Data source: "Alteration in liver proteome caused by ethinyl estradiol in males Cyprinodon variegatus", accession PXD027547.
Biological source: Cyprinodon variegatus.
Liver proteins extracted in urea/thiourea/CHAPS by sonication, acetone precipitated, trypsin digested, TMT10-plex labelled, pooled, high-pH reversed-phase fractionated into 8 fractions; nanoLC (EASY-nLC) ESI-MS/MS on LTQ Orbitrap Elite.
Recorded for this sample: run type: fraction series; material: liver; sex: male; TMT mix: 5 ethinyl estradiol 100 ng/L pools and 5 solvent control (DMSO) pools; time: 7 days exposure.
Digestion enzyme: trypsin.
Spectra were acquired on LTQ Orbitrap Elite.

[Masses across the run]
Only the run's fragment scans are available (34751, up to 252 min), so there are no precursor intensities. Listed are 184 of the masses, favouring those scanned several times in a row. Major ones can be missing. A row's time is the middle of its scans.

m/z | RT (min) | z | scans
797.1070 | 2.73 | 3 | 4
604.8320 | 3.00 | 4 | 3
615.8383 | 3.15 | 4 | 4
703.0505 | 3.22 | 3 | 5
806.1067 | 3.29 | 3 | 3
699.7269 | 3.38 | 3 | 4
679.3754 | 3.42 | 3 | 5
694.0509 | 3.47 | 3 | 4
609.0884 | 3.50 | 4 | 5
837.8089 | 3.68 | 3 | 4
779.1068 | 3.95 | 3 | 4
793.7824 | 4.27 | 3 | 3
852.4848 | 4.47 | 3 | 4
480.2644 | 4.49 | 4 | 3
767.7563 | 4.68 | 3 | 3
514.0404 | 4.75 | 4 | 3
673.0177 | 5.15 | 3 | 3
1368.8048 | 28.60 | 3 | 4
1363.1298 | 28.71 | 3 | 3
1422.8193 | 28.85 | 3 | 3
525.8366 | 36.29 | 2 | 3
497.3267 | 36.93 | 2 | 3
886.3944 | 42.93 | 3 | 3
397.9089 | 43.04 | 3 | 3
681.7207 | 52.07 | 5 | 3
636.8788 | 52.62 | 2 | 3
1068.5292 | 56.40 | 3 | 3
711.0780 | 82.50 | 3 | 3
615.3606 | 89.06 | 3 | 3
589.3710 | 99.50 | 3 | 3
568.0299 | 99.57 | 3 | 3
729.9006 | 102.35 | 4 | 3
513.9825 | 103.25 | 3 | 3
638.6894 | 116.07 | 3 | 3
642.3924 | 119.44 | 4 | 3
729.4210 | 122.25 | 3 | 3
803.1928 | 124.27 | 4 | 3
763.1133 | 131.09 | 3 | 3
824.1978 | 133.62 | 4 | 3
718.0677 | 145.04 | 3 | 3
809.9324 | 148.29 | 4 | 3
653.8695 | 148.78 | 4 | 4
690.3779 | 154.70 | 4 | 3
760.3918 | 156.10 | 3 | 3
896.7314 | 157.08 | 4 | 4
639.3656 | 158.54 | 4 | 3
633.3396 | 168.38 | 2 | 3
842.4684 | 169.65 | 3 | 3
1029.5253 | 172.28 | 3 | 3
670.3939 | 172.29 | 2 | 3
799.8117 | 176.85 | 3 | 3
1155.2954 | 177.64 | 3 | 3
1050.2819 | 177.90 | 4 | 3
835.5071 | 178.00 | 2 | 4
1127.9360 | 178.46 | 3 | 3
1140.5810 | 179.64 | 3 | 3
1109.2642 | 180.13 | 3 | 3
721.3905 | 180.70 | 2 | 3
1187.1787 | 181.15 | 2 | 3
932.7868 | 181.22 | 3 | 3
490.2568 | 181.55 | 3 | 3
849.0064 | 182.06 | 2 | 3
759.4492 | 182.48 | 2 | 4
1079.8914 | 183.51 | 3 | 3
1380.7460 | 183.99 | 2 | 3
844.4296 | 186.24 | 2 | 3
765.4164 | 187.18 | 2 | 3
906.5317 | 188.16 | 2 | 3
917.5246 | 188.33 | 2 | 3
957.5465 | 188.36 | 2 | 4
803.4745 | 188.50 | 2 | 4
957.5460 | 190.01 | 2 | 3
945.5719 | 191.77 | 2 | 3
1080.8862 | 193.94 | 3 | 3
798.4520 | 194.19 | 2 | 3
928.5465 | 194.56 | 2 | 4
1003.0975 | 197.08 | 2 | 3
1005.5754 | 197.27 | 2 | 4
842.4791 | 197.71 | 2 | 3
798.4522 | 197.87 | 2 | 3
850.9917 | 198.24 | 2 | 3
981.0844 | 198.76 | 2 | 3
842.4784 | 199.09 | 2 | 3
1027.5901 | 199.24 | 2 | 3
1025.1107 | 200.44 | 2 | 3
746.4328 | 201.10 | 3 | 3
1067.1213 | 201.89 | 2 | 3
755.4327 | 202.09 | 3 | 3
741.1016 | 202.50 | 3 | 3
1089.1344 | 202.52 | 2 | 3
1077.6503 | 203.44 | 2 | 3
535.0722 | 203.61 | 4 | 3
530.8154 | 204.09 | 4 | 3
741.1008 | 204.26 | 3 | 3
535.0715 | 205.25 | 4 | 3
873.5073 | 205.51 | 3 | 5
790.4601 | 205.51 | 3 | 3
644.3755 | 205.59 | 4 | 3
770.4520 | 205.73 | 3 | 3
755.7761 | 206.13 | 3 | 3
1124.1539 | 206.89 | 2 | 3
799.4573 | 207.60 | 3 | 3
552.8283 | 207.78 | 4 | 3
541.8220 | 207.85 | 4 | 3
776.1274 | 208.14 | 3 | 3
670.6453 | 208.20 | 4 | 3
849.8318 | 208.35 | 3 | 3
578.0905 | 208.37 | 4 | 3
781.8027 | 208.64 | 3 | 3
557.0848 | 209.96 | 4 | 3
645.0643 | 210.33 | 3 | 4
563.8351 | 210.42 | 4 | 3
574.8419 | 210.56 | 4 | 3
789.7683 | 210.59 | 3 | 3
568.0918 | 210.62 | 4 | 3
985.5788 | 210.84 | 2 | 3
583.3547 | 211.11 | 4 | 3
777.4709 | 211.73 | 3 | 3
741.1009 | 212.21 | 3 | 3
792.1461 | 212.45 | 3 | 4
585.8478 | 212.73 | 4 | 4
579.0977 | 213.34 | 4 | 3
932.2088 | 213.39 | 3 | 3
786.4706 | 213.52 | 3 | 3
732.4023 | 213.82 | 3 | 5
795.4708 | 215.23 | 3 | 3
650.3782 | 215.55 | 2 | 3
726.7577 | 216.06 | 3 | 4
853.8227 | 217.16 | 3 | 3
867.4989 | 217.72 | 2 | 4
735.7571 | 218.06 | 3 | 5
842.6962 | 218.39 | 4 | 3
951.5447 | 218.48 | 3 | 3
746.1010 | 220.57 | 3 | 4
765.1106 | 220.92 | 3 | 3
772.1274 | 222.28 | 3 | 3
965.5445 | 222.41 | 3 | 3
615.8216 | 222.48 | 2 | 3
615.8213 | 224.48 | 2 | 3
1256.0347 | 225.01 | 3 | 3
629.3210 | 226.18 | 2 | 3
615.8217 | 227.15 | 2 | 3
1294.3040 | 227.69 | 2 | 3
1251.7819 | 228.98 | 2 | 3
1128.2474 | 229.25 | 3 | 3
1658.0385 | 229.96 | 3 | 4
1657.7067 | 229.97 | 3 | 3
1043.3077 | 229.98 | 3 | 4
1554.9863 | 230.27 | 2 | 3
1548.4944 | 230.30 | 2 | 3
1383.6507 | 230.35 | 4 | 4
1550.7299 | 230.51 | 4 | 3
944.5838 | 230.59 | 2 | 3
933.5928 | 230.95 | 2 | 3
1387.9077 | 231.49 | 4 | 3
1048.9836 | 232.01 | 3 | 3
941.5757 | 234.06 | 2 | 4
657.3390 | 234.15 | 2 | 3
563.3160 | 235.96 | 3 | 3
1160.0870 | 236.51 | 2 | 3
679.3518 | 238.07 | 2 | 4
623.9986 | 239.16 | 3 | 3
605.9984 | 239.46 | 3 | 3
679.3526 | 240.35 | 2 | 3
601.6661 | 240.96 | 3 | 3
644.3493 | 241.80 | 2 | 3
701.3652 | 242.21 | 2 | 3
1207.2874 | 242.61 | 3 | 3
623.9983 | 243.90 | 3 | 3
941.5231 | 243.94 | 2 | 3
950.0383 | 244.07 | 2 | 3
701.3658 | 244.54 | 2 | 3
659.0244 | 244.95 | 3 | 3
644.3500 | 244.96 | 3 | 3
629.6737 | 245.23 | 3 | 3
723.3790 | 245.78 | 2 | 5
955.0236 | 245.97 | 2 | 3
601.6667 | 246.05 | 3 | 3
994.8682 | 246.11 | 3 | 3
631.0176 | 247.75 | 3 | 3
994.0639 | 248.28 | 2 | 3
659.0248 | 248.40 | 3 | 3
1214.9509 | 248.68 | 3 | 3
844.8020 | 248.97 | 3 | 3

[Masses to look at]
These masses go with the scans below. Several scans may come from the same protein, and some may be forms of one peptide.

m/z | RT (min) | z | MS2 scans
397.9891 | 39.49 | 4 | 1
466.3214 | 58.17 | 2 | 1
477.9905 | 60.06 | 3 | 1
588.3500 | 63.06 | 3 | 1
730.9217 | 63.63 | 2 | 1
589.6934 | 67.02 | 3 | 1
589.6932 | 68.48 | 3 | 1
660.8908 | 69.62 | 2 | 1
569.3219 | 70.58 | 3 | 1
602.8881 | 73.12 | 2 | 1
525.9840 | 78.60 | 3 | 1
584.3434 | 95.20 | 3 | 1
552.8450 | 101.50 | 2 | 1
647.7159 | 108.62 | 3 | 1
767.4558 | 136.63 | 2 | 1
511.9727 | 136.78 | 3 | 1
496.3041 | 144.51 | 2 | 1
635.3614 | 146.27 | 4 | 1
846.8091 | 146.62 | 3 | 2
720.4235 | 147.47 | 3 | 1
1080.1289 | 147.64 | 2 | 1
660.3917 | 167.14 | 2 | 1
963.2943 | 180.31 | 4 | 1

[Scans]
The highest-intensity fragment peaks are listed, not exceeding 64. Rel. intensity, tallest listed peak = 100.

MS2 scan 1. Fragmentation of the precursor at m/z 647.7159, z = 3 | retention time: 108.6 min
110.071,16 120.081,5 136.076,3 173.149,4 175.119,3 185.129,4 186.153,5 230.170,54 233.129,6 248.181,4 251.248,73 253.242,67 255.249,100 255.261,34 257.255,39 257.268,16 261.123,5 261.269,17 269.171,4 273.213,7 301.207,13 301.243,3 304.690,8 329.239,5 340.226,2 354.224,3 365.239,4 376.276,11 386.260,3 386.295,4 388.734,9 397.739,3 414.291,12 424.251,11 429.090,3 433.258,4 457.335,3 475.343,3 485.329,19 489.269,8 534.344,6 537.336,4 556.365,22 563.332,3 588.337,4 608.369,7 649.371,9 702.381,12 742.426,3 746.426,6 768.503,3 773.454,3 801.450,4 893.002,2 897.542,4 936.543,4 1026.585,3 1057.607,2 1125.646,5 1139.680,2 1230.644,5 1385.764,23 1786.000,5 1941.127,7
Proposed sequence: [TMT6plex]-GHIAVSAAIFPNGTK[TMT6plex]
Assignment confidence: strong
Protein: Xaa-Pro aminopeptidase 1 (A0A3Q2EIP7)
Labelled peaks: 376.276 y1, 534.344 y3, 424.251 b2, 537.336 b3, 269.171 b3 2+, 608.369 b4, 304.690 b4 2+, 354.224 b5 2+, 397.739 b6 2+, 433.258 b7 2+, 936.543 b8, 388.734 b6-H2O 2+, 1941.127 precursor, 110.071 imm. H, 120.081 imm. F, 230.170 cleaved tag

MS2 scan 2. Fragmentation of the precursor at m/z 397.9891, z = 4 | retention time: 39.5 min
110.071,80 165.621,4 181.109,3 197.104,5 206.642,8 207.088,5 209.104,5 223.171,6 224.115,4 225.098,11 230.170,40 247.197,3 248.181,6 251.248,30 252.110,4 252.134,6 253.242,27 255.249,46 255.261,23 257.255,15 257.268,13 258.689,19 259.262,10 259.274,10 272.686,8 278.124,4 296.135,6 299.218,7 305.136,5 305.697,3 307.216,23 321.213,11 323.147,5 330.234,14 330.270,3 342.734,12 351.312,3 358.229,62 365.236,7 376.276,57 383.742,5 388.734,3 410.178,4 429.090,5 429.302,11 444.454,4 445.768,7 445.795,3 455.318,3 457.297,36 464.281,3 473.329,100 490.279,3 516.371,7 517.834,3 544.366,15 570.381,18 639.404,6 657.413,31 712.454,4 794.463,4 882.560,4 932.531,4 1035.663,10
Proposed sequence: [TMT6plex]-QVLSHANHPK[TMT6plex]
Assignment confidence: very strong
Protein: ELMO/CED-12 domain containing 2 (A0A3Q2FFD6)
Labelled peaks: 376.276 y1, 473.329 y2, 305.697 y3 2+, 932.531 y6, 358.229 b1, 457.297 b2, 570.381 b3, 657.413 b4, 490.279 b7 2+, 455.318 y2-H2O, 639.404 b4-H2O, 388.734 b5-H2O 2+, 330.234 a1, 429.302 a2, 181.109 int. HA-CO, 197.104 int. SH-CO, 207.088 int. SH-H2O, 209.104 int. HA, 224.115 int. NH-CO, 225.098 int. SH, 252.110 int. NH, 278.124 int. SHA-H2O, 296.135 int. SHA, 323.147 int. HAN, 410.178 int. SHAN, 110.071 imm. H, 230.170 cleaved tag

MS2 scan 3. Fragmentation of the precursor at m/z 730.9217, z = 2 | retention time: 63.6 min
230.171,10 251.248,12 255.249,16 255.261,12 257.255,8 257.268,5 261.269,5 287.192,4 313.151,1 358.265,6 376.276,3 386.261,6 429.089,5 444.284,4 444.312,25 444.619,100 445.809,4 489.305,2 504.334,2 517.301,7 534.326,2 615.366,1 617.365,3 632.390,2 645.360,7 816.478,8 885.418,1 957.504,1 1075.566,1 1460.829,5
Proposed sequence: [TMT6plex]-GVMQPSQQK[TMT6plex]
Assignment confidence: very strong
Protein: Nck-associated protein 1 (A0A3Q2C8H2)
Labelled peaks: 376.276 y1, 504.334 y2, 632.390 y3, 816.478 y5, 287.192 b1, 386.261 b2, 517.301 b3, 645.360 b4, 957.504 b7, 615.366 y3-NH3, 358.265 a2, 489.305 a3, 617.365 a4, 1460.829 precursor, 230.171 cleaved tag

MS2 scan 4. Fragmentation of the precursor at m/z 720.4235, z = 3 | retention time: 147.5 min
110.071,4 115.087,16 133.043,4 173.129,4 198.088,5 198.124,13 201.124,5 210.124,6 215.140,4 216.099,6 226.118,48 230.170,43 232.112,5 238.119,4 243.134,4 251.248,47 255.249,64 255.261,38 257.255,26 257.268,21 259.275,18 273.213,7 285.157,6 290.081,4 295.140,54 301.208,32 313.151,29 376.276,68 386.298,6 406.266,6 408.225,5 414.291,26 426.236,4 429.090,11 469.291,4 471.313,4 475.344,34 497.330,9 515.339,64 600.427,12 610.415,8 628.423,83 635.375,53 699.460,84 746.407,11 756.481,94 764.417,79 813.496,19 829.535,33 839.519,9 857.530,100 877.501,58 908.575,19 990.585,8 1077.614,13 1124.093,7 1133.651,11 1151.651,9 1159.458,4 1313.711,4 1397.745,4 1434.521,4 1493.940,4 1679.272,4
Proposed sequence: [TMT6plex]-AITIAGTPQSIIEC[Carbamidomethyl]VK[TMT6plex]
Assignment confidence: very strong
Protein: Poly(rC) binding protein 2 (A0A3Q2CRI1)
Labelled peaks: 376.276 y1, 475.344 y2, 635.375 y3, 764.417 y4, 877.501 y5, 990.585 y6, 1077.614 y7, 301.208 b1, 414.291 b2, 515.339 b3, 628.423 b4, 699.460 b5, 756.481 b6, 857.530 b7, 746.407 y4-H2O, 497.330 b3-H2O, 610.415 b4-H2O, 839.519 b7-H2O, 1151.651 b10-H2O, 273.213 a1, 386.298 a2, 600.427 a4, 829.535 a7, 173.129 int. SI-CO, 198.088 int. QS-H2O, 198.124 int. PQ-CO, 201.124 int. SI, 215.140 int. IT, 216.099 int. QS, 226.118 int. PQ, 243.134 int. IE, 290.081 int. EC[Carbamidomethyl], 295.140 int. PQS-H2O, 313.151 int. PQS, 426.236 int. PQSI, 133.043 imm. C(cam), 230.170 cleaved tag

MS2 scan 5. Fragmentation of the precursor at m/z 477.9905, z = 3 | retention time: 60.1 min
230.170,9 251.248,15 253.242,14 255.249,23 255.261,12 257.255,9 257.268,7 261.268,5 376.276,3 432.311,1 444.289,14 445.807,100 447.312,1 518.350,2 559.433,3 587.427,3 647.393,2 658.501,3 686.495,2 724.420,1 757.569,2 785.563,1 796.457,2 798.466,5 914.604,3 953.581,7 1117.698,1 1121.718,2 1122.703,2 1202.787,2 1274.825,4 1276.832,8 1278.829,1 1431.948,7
Proposed sequence: [TMT6plex]-K[TMT6plex]VVEAAK[TMT6plex]
Assignment confidence: strong
Protein: Proliferation-associated 2G4, a (A0A3Q2DKN0)
Labelled peaks: 376.276 y1, 447.312 y2, 518.350 y3, 647.393 y4, 587.427 b1, 686.495 b2, 785.563 b3, 914.604 b4, 559.433 a1, 658.501 a2, 757.569 a3, 1431.948 precursor, 230.170 cleaved tag

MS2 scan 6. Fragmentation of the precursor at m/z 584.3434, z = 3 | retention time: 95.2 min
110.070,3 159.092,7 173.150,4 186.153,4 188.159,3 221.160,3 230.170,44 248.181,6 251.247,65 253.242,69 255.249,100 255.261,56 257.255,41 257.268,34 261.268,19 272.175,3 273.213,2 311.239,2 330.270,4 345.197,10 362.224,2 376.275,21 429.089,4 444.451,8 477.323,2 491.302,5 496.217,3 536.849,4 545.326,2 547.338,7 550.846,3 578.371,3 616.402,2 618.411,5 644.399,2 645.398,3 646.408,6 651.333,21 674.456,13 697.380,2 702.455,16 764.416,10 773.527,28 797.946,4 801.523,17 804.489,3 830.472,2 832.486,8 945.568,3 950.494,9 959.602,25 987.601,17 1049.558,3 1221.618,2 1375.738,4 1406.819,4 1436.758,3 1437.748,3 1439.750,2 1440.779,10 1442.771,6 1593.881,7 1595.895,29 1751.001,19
Proposed sequence: [TMT6plex]-DK[TMT6plex]VWIC[Carbamidomethyl]DK[TMT6plex]
Assignment confidence: very strong
Protein: Xaa-Pro aminopeptidase 1 (A0A3Q2EIP7)
Labelled peaks: 376.275 y1, 491.302 y2, 651.333 y3, 764.416 y4, 950.494 y5, 1049.558 y6, 1406.819 y7, 345.197 b1, 702.455 b2, 801.523 b3, 987.601 b4, 550.846 b5 2+, 1375.738 b7, 674.456 a2, 773.527 a3, 959.602 a4, 1751.001 precursor, 159.092 imm. W, 230.170 cleaved tag

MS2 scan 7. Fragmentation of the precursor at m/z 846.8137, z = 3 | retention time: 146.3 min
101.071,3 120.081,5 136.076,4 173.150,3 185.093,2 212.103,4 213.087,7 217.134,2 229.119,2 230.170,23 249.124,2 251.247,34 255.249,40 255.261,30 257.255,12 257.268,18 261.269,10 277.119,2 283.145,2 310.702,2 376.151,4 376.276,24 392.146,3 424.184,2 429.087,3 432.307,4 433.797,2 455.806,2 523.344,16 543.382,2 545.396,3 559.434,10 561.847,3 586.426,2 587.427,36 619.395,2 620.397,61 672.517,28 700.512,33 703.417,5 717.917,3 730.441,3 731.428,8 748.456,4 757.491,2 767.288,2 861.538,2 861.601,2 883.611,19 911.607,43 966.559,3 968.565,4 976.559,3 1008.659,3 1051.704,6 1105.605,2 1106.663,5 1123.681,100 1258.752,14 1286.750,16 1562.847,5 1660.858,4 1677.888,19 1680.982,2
Proposed sequence: [TMT6plex]-K[TMT6plex]IPNPDYFEDLQPFK[TMT6plex]
Assignment confidence: very strong
Protein: Calnexin (A0A3Q2CM77)
Labelled peaks: 376.276 y1, 523.344 y2, 620.397 y3, 310.702 y3 2+, 748.456 y4, 861.538 y5, 976.559 y6, 1105.605 y7, 587.427 b1, 700.512 b2, 911.607 b4, 1008.659 b5, 1123.681 b6, 1286.750 b7, 1562.847 b9, 1677.888 b10, 730.441 y4-H2O, 731.428 y4-NH3, 1106.663 b6-NH3, 1660.858 b10-NH3, 559.434 a1, 672.517 a2, 883.611 a4, 1258.752 a7, 185.093 int. PD-CO, 212.103 int. PN, 213.087 int. PD, 229.119 int. DL, 249.124 int. FE-CO, 277.119 int. FE, 376.151 int. PDY, 392.146 int. FED, 424.184 int. PNPD, 767.288 int. PDYFED, 101.071 imm. Q, 120.081 imm. F, 136.076 imm. Y, 230.170 cleaved tag

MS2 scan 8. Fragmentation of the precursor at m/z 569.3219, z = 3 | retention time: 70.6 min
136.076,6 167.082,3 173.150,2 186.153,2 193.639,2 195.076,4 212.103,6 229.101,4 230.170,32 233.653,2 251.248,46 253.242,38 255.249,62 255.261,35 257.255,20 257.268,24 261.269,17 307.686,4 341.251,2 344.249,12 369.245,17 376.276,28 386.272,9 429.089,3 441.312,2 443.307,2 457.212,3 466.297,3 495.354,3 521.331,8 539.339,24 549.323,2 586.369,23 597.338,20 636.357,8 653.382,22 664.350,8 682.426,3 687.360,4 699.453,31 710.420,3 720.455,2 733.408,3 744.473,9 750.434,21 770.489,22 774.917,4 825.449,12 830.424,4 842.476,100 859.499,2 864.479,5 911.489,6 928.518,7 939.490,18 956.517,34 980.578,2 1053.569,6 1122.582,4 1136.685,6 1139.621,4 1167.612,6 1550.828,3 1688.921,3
Proposed sequence: [TMT6plex]-RPMIDNPNYK[TMT6plex]
Assignment confidence: very strong
Protein: Calnexin (A0A3Q2CM77)
Labelled peaks: 376.276 y1, 539.339 y2, 653.382 y3, 750.434 y4, 864.479 y5, 386.272 b1, 193.639 b1 2+, 307.686 b3 2+, 842.476 b5, 956.517 b6, 1053.569 b7, 1167.612 b8, 521.331 y2-H2O, 636.357 y3-NH3, 733.408 y4-NH3, 466.297 b2-NH3, 233.653 b2-NH3 2+, 597.338 b3-NH3, 710.420 b4-NH3, 825.449 b5-NH3, 939.490 b6-NH3, 586.369 a3, 928.518 a6, 1139.621 a8, 212.103 int. NP, 229.101 int. PM, 457.212 int. PMID, 136.076 imm. Y, 230.170 cleaved tag

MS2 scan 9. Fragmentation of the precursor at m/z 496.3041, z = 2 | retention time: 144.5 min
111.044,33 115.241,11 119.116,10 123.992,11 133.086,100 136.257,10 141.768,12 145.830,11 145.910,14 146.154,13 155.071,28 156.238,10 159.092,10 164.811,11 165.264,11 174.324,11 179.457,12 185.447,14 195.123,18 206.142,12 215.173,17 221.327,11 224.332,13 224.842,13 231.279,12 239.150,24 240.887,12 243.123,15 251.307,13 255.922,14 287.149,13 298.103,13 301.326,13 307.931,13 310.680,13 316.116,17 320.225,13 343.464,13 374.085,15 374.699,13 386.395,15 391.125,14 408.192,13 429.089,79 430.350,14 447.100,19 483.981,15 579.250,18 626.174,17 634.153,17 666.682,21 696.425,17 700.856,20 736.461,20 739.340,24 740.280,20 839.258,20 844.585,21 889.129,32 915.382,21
Proposed sequence: no reliable match

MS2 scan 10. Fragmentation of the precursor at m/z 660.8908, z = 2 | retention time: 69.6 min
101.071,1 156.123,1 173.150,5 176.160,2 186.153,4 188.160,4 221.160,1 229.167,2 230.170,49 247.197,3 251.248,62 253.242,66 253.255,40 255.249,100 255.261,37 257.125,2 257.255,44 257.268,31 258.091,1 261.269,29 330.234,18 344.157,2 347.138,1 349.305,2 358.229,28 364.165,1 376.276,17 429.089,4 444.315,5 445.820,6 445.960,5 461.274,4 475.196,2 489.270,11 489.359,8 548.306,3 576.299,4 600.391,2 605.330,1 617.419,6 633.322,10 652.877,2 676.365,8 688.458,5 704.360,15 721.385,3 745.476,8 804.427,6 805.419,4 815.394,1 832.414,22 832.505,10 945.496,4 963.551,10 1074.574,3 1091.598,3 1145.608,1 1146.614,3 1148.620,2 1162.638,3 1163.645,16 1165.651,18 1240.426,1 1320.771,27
Proposed sequence: [TMT6plex]-QMSGAQIK[TMT6plex]
Assignment confidence: very strong
Protein: Poly(rC) binding protein 2 (A0A3Q2CRI1)
Labelled peaks: 376.276 y1, 489.359 y2, 617.419 y3, 688.458 y4, 745.476 y5, 832.505 y6, 963.551 y7, 358.229 b1, 489.270 b2, 576.299 b3, 633.322 b4, 704.360 b5, 832.414 b6, 945.496 b7, 600.391 y3-NH3, 815.394 b6-NH3, 330.234 a1, 461.274 a2, 548.306 a3, 605.330 a4, 676.365 a5, 804.427 a6, 1320.771 precursor, 257.125 int. GAQ, 344.157 int. SGAQ, 347.138 int. MSGA, 101.071 imm. Q, 230.170 cleaved tag

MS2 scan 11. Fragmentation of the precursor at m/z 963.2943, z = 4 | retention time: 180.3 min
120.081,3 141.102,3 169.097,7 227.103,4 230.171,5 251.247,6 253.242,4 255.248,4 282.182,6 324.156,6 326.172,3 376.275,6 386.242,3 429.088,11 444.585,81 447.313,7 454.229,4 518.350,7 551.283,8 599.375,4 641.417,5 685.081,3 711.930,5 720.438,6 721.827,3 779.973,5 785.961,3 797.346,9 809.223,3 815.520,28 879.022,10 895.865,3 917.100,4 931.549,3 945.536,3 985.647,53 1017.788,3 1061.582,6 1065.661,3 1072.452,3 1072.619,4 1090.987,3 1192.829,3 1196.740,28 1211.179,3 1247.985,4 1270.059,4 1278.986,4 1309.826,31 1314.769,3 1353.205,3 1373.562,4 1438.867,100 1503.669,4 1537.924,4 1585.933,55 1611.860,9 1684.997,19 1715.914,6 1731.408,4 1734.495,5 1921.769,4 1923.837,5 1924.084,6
Proposed sequence: [TMT6plex]-K[TMT6plex]LIGDPNLEFVAMPALAPPEVQMDPSLAAK[TMT6plex]
Assignment confidence: strong
Protein: GTP-binding nuclear protein Ran (A0A3Q2DE94)
Labelled peaks: 376.275 y1, 447.313 y2, 518.350 y3, 815.520 y6, 1061.582 y8, 1611.860 y13, 985.647 b5, 1196.740 b7, 1309.826 b8, 1438.867 b9, 1585.933 b10, 1684.997 b11, 1065.661 b6-NH3, 141.102 int. PA-CO, 169.097 int. PA, 227.103 int. PE, 282.182 int. PAL, 324.156 int. PPE, 326.172 int. PEV, 454.229 int. PNLE, 551.283 int. PPEVQ, 120.081 imm. F, 230.171 cleaved tag

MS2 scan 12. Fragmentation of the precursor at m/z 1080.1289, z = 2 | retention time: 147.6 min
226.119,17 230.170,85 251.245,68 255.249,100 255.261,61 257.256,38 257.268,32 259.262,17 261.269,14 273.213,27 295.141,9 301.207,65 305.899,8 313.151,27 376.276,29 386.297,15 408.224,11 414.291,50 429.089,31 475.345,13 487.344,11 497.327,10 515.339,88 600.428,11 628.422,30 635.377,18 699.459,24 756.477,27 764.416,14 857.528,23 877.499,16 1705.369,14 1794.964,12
The same neutral mass as scan 4, at another charge and at about the same time. Shared peaks include scan 4's b5, b6, b7, y1, y2, y3, y4 and y5.
Proposed sequence: [TMT6plex]-AITIAGTPQSIIEC[Carbamidomethyl]VK[TMT6plex]
Assignment confidence: very strong
Protein: Poly(rC) binding protein 2 (A0A3Q2CRI1)
Labelled peaks: 376.276 y1, 475.345 y2, 635.377 y3, 764.416 y4, 877.499 y5, 301.207 b1, 414.291 b2, 515.339 b3, 628.422 b4, 699.459 b5, 756.477 b6, 857.528 b7, 497.327 b3-H2O, 273.213 a1, 386.297 a2, 487.344 a3, 600.428 a4, 226.119 int. PQ, 295.141 int. PQS-H2O, 313.151 int. PQS, 230.170 cleaved tag

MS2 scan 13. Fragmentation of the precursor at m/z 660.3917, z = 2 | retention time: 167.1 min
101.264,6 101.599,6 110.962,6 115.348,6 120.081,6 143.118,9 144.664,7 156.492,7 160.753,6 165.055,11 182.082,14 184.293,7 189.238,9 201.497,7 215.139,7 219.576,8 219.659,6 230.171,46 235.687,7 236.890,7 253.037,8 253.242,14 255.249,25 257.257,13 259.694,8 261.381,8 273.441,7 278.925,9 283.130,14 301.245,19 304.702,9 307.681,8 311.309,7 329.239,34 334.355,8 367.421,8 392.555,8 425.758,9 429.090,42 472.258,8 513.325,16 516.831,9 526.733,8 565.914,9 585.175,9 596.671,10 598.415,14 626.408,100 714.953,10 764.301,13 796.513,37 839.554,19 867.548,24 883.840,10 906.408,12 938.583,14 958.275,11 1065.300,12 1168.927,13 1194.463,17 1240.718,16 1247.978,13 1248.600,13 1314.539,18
Proposed sequence: [TMT6plex]-VPSLIGAAVTY
Assignment confidence: very strong
Protein: ATP synthase subunit g (A0A3Q2G031)
Labelled peaks: 182.082 y1, 283.130 y2, 329.239 b1, 513.325 b3, 626.408 b4, 796.513 b6, 867.548 b7, 938.583 b8, 301.245 a1, 598.415 a4, 839.554 a7, 230.171 cleaved tag

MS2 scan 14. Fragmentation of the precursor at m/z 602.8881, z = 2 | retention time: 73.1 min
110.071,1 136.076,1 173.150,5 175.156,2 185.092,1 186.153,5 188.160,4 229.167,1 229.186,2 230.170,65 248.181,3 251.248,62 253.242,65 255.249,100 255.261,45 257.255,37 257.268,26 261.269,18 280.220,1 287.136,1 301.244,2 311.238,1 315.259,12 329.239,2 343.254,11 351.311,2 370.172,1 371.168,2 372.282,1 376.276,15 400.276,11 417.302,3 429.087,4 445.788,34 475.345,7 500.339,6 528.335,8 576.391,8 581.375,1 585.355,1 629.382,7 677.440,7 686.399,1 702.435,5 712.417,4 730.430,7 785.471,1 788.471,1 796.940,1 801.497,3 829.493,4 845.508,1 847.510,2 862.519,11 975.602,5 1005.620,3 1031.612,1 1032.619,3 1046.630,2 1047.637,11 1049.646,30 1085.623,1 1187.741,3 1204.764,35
Proposed sequence: [TMT6plex]-LGQTTVK[TMT6plex]
Assignment confidence: very strong
Protein: ATP synthase subunit g (A0A3Q2G031)
Labelled peaks: 376.276 y1, 475.345 y2, 576.391 y3, 677.440 y4, 862.519 y6, 343.254 b1, 400.276 b2, 528.335 b3, 629.382 b4, 730.430 b5, 829.493 b6, 788.471 y5-NH3, 712.417 b5-H2O, 315.259 a1, 372.282 a2, 500.339 a3, 702.435 a5, 1204.764 precursor, 230.170 cleaved tag

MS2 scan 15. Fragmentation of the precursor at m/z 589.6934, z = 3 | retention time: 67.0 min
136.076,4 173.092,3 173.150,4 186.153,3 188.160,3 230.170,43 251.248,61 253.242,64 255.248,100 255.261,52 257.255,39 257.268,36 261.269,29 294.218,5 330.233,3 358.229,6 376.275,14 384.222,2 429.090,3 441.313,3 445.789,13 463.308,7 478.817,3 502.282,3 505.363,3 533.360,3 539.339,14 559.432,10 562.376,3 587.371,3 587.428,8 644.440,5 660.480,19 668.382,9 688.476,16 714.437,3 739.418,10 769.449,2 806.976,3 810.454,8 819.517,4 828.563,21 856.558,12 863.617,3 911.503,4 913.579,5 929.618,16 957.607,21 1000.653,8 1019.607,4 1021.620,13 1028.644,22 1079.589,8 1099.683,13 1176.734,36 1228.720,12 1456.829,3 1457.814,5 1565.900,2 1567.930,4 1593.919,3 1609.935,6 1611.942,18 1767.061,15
Proposed sequence: [TMT6plex]-K[TMT6plex]TPATAAEYK[TMT6plex]
Assignment confidence: very strong
Protein: Calnexin (A0A3Q2CM77)
Labelled peaks: 376.275 y1, 539.339 y2, 668.382 y3, 739.418 y4, 810.454 y5, 911.503 y6, 1079.589 y8, 587.428 b1, 294.218 b1 2+, 688.476 b2, 856.558 b4, 957.607 b5, 1028.644 b6, 1099.683 b7, 1228.720 b8, 559.432 a1, 660.480 a2, 929.618 a5, 1000.653 a6, 1767.061 precursor, 136.076 imm. Y, 230.170 cleaved tag

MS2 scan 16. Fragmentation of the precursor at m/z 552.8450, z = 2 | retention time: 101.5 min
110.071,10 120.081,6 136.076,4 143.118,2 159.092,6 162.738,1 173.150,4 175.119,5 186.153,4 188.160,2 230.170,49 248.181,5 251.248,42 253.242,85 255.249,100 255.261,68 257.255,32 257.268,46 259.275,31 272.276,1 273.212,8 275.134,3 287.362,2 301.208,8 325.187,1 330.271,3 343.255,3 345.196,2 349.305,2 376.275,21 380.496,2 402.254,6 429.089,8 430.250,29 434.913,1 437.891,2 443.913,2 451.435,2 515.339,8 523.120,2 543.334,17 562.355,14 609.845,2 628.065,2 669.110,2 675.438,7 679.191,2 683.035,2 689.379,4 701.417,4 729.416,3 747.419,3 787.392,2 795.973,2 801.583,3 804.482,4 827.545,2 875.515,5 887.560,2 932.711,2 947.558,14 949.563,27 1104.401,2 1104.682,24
Proposed sequence: not identified

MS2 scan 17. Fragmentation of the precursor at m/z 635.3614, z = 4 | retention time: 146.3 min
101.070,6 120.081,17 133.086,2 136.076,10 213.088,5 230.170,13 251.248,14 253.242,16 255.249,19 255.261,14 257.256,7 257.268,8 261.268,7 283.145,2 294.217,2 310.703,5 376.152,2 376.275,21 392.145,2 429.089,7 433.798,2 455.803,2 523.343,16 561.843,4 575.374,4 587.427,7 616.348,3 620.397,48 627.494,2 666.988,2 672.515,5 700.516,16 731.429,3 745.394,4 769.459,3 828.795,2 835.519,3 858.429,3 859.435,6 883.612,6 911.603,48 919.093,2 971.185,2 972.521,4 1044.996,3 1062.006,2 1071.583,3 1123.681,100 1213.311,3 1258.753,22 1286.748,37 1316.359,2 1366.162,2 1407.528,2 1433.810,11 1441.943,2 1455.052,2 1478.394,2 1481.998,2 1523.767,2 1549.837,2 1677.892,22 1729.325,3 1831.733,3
The same neutral mass as scan 7, in a different charge state and at about the same time. Recurring here: scan 7's b4, b6, b7, b10, y1, y2, y3 and y3 2+.
Proposed sequence: [TMT6plex]-K[TMT6plex]IPNPDYFEDLQPFK[TMT6plex]
Assignment confidence: very strong
Protein: Calnexin (A0A3Q2CM77)
Labelled peaks: 376.275 y1, 523.343 y2, 620.397 y3, 310.703 y3 2+, 587.427 b1, 294.217 b1 2+, 700.516 b2, 911.603 b4, 1123.681 b6, 1286.748 b7, 1433.810 b8, 1677.892 b10, 731.429 y4-NH3, 672.515 a2, 883.612 a4, 1258.753 a7, 213.088 int. PD, 376.152 int. PDY, 392.145 int. FED, 101.070 imm. Q, 120.081 imm. F, 136.076 imm. Y, 230.170 cleaved tag

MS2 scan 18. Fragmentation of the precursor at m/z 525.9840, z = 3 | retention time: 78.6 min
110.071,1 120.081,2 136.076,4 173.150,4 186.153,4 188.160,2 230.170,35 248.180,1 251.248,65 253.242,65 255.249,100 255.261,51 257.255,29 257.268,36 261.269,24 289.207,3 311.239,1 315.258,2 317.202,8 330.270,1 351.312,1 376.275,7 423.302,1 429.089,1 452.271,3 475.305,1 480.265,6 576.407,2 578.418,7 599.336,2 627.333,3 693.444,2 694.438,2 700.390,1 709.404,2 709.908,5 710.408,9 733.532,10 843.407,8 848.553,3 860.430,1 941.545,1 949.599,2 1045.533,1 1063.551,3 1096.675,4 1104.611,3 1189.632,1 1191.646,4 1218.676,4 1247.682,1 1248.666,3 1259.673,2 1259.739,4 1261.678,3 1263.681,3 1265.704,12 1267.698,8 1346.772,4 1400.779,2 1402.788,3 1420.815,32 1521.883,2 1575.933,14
Proposed sequence: [TMT6plex]-SYFTDK[TMT6plex]K[TMT6plex]
Assignment confidence: strong
Protein: Calnexin (A0A3Q2CM77)
Labelled peaks: 376.275 y1, 733.532 y2, 848.553 y3, 949.599 y4, 475.305 y4 2+, 1096.675 y5, 1259.739 y6, 317.202 b1, 480.265 b2, 627.333 b3, 843.407 b5, 289.207 a1, 452.271 a2, 599.336 a3, 1575.933 precursor, 120.081 imm. F, 136.076 imm. Y, 230.170 cleaved tag

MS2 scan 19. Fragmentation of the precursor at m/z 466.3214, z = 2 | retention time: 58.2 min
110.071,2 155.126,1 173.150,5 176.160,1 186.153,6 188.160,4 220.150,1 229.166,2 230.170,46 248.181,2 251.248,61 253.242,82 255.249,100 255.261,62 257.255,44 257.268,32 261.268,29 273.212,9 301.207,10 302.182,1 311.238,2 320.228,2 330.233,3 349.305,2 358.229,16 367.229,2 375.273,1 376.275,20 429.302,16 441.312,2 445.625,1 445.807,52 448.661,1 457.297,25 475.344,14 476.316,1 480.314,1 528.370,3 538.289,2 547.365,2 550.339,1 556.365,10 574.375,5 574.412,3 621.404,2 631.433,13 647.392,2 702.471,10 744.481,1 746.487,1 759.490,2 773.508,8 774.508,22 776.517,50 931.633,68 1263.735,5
Proposed sequence: not identified

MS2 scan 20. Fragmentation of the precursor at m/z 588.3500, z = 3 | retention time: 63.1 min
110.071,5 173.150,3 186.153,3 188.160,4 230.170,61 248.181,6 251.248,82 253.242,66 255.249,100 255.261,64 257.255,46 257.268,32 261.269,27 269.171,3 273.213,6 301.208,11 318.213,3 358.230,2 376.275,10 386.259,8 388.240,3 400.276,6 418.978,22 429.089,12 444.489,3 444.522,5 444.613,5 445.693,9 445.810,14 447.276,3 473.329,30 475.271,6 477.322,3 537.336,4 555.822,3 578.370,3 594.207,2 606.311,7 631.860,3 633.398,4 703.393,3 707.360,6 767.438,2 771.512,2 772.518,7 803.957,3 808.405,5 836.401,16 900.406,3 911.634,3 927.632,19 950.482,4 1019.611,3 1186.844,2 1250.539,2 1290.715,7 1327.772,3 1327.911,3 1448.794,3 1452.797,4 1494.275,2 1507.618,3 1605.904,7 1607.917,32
Proposed sequence: [TMT6plex]-ASSMTEPK[TMT6plex]PK[TMT6plex]
Assignment confidence: strong
Protein: Serine/threonine-protein phosphatase CPPED1 (A0A3Q2CI70)
Labelled peaks: 376.275 y1, 473.329 y2, 927.632 y4, 301.208 b1, 388.240 b2, 475.271 b3, 606.311 b4, 707.360 b5, 836.401 b6, 1290.715 b8, 273.213 a1, 447.276 a3, 808.405 a6, 230.170 cleaved tag

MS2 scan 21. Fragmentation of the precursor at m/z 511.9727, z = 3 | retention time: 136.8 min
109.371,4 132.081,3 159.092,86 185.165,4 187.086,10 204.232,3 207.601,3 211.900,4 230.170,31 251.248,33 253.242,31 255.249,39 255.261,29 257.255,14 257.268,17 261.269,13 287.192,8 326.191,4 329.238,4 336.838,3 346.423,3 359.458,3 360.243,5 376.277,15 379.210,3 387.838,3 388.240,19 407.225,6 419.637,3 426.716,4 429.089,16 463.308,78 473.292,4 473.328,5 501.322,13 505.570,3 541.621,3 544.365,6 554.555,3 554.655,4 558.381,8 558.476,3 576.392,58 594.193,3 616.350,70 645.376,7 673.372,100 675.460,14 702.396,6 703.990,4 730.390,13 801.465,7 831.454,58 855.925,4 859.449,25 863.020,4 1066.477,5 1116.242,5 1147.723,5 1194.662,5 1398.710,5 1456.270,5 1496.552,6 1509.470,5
Proposed sequence: [TMT6plex]-GTLDGWVLSK[TMT6plex]
Assignment confidence: very strong
Protein: Calnexin (A0A3Q2CM77)
Labelled peaks: 376.277 y1, 463.308 y2, 576.392 y3, 675.460 y4, 287.192 b1, 388.240 b2, 501.322 b3, 616.350 b4, 673.372 b5, 859.449 b6, 558.381 y3-H2O, 360.243 a2, 473.328 a3, 645.376 a5, 831.454 a6, 159.092 imm. W, 230.170 cleaved tag

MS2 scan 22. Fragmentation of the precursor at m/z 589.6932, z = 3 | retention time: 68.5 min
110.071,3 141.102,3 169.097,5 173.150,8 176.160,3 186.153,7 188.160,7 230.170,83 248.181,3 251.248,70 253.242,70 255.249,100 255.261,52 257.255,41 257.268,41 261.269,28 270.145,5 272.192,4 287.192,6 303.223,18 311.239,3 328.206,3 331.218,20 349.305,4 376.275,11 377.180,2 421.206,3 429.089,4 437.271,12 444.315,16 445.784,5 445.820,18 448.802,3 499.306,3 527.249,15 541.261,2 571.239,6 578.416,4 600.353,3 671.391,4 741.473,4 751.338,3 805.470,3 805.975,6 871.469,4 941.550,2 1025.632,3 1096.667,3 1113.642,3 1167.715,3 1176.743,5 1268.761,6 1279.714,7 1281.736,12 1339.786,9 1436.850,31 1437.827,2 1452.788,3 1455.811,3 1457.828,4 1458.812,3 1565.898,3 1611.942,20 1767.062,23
Proposed sequence: [TMT6plex]-TPATAAEYK[TMT6plex]K[TMT6plex]
Assignment confidence: strong
Protein: Calnexin (A0A3Q2CM77)
Labelled peaks: 376.275 y1, 448.802 y3 2+, 1025.632 y4, 1096.667 y5, 1167.715 y6, 1268.761 y7, 1339.786 y8, 1436.850 y9, 331.218 b1, 499.306 b3, 600.353 b4, 671.391 b5, 871.469 b7, 303.223 a1, 1767.062 precursor, 230.170 cleaved tag

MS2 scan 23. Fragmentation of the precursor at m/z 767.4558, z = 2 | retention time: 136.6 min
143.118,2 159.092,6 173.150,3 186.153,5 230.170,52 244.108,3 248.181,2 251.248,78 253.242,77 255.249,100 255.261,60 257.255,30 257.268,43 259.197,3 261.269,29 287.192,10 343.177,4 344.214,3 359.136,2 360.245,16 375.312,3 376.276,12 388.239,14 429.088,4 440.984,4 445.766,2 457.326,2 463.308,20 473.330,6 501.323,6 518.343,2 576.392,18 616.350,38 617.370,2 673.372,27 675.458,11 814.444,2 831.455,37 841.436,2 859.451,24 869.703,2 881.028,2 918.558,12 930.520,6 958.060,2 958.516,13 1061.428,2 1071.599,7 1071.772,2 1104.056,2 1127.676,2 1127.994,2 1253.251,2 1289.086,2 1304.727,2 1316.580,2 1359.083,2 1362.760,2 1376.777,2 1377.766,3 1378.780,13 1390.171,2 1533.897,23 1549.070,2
The same neutral mass as scan 21, at another charge and at about the same time. Recurring here: that scan's b3, b4, b5, b6, y1, y2, y3 and y4.
Proposed sequence: [TMT6plex]-GTLDGWVLSK[TMT6plex]
Assignment confidence: very strong
Protein: Calnexin (A0A3Q2CM77)
Labelled peaks: 376.276 y1, 463.308 y2, 576.392 y3, 675.458 y4, 918.558 y6, 287.192 b1, 388.239 b2, 501.323 b3, 616.350 b4, 673.372 b5, 859.451 b6, 958.516 b7, 1071.599 b8, 841.436 b6-H2O, 259.197 a1, 360.245 a2, 473.330 a3, 831.455 a6, 930.520 a7, 1533.897 precursor, 343.177 int. GWV, 359.136 int. DGW, 159.092 imm. W, 230.170 cleaved tag

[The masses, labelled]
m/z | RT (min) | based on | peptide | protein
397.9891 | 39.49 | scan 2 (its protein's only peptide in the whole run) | [TMT6plex]-QVLSHANHPK[TMT6plex] | ELMO/CED-12 domain containing 2 (A0A3Q2FFD6) (rests on one peptide)
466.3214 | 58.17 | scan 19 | not assigned | -
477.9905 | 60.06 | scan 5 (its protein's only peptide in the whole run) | [TMT6plex]-K[TMT6plex]VVEAAK[TMT6plex] | Proliferation-associated 2G4, a (A0A3Q2DKN0) (rests on one peptide)
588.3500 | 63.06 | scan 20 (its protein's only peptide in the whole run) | [TMT6plex]-ASSMTEPK[TMT6plex]PK[TMT6plex] | Serine/threonine-protein phosphatase CPPED1 (A0A3Q2CI70) (rests on one peptide)
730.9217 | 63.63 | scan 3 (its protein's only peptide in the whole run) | [TMT6plex]-GVMQPSQQK[TMT6plex] | Nck-associated protein 1 (A0A3Q2C8H2) (rests on one peptide)
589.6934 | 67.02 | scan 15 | [TMT6plex]-K[TMT6plex]TPATAAEYK[TMT6plex] | Calnexin (A0A3Q2CM77)
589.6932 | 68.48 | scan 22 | [TMT6plex]-TPATAAEYK[TMT6plex]K[TMT6plex] | Calnexin (A0A3Q2CM77)
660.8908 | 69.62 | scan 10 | [TMT6plex]-QMSGAQIK[TMT6plex] | Poly(rC) binding protein 2 (A0A3Q2CRI1)
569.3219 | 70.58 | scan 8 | [TMT6plex]-RPMIDNPNYK[TMT6plex] | Calnexin (A0A3Q2CM77)
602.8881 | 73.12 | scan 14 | [TMT6plex]-LGQTTVK[TMT6plex] | ATP synthase subunit g (A0A3Q2G031)
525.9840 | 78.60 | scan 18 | [TMT6plex]-SYFTDK[TMT6plex]K[TMT6plex] | Calnexin (A0A3Q2CM77)
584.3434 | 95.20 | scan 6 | [TMT6plex]-DK[TMT6plex]VWIC[Carbamidomethyl]DK[TMT6plex] | Xaa-Pro aminopeptidase 1 (A0A3Q2EIP7)
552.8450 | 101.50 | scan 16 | not assigned | -
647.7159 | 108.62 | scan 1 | [TMT6plex]-GHIAVSAAIFPNGTK[TMT6plex] | Xaa-Pro aminopeptidase 1 (A0A3Q2EIP7)
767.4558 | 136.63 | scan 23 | [TMT6plex]-GTLDGWVLSK[TMT6plex] | Calnexin (A0A3Q2CM77)
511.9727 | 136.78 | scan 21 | [TMT6plex]-GTLDGWVLSK[TMT6plex] | Calnexin (A0A3Q2CM77)
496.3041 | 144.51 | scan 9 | not assigned | -
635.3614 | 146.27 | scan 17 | [TMT6plex]-K[TMT6plex]IPNPDYFEDLQPFK[TMT6plex] | Calnexin (A0A3Q2CM77)
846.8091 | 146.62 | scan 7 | [TMT6plex]-K[TMT6plex]IPNPDYFEDLQPFK[TMT6plex] | Calnexin (A0A3Q2CM77)
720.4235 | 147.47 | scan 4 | [TMT6plex]-AITIAGTPQSIIEC[Carbamidomethyl]VK[TMT6plex] | Poly(rC) binding protein 2 (A0A3Q2CRI1)
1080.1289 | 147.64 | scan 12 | [TMT6plex]-AITIAGTPQSIIEC[Carbamidomethyl]VK[TMT6plex] | Poly(rC) binding protein 2 (A0A3Q2CRI1)
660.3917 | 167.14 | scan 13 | [TMT6plex]-VPSLIGAAVTY | ATP synthase subunit g (A0A3Q2G031)
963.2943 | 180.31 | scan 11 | [TMT6plex]-K[TMT6plex]LIGDPNLEFVAMPALAPPEVQMDPSLAAK[TMT6plex] | GTP-binding nuclear protein Ran (A0A3Q2DE94)

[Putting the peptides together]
- Scans 1 and 6: 2 peptides of Xaa-Pro aminopeptidase 1 (A0A3Q2EIP7). These scans cover residues 295-302 and 459-473 of its 629 residues.
- Scans 4, 10 and 12: 2 peptides of Poly(rC) binding protein 2 (A0A3Q2CRI1). These scans cover residues 145-160 and 267-274 of its 317 residues.
- Scans 7, 8, 15, 17, 18, 21, 22 and 23: 6 peptides of Calnexin (A0A3Q2CM77). These scans cover residues 92-101, 242-248, 385-394, 415-429 and 551-561 of its 634 residues.
- Scans 13 and 14: 2 peptides of ATP synthase subunit g (A0A3Q2G031). These scans cover residues 12-22 and 65-71 of its 103 residues.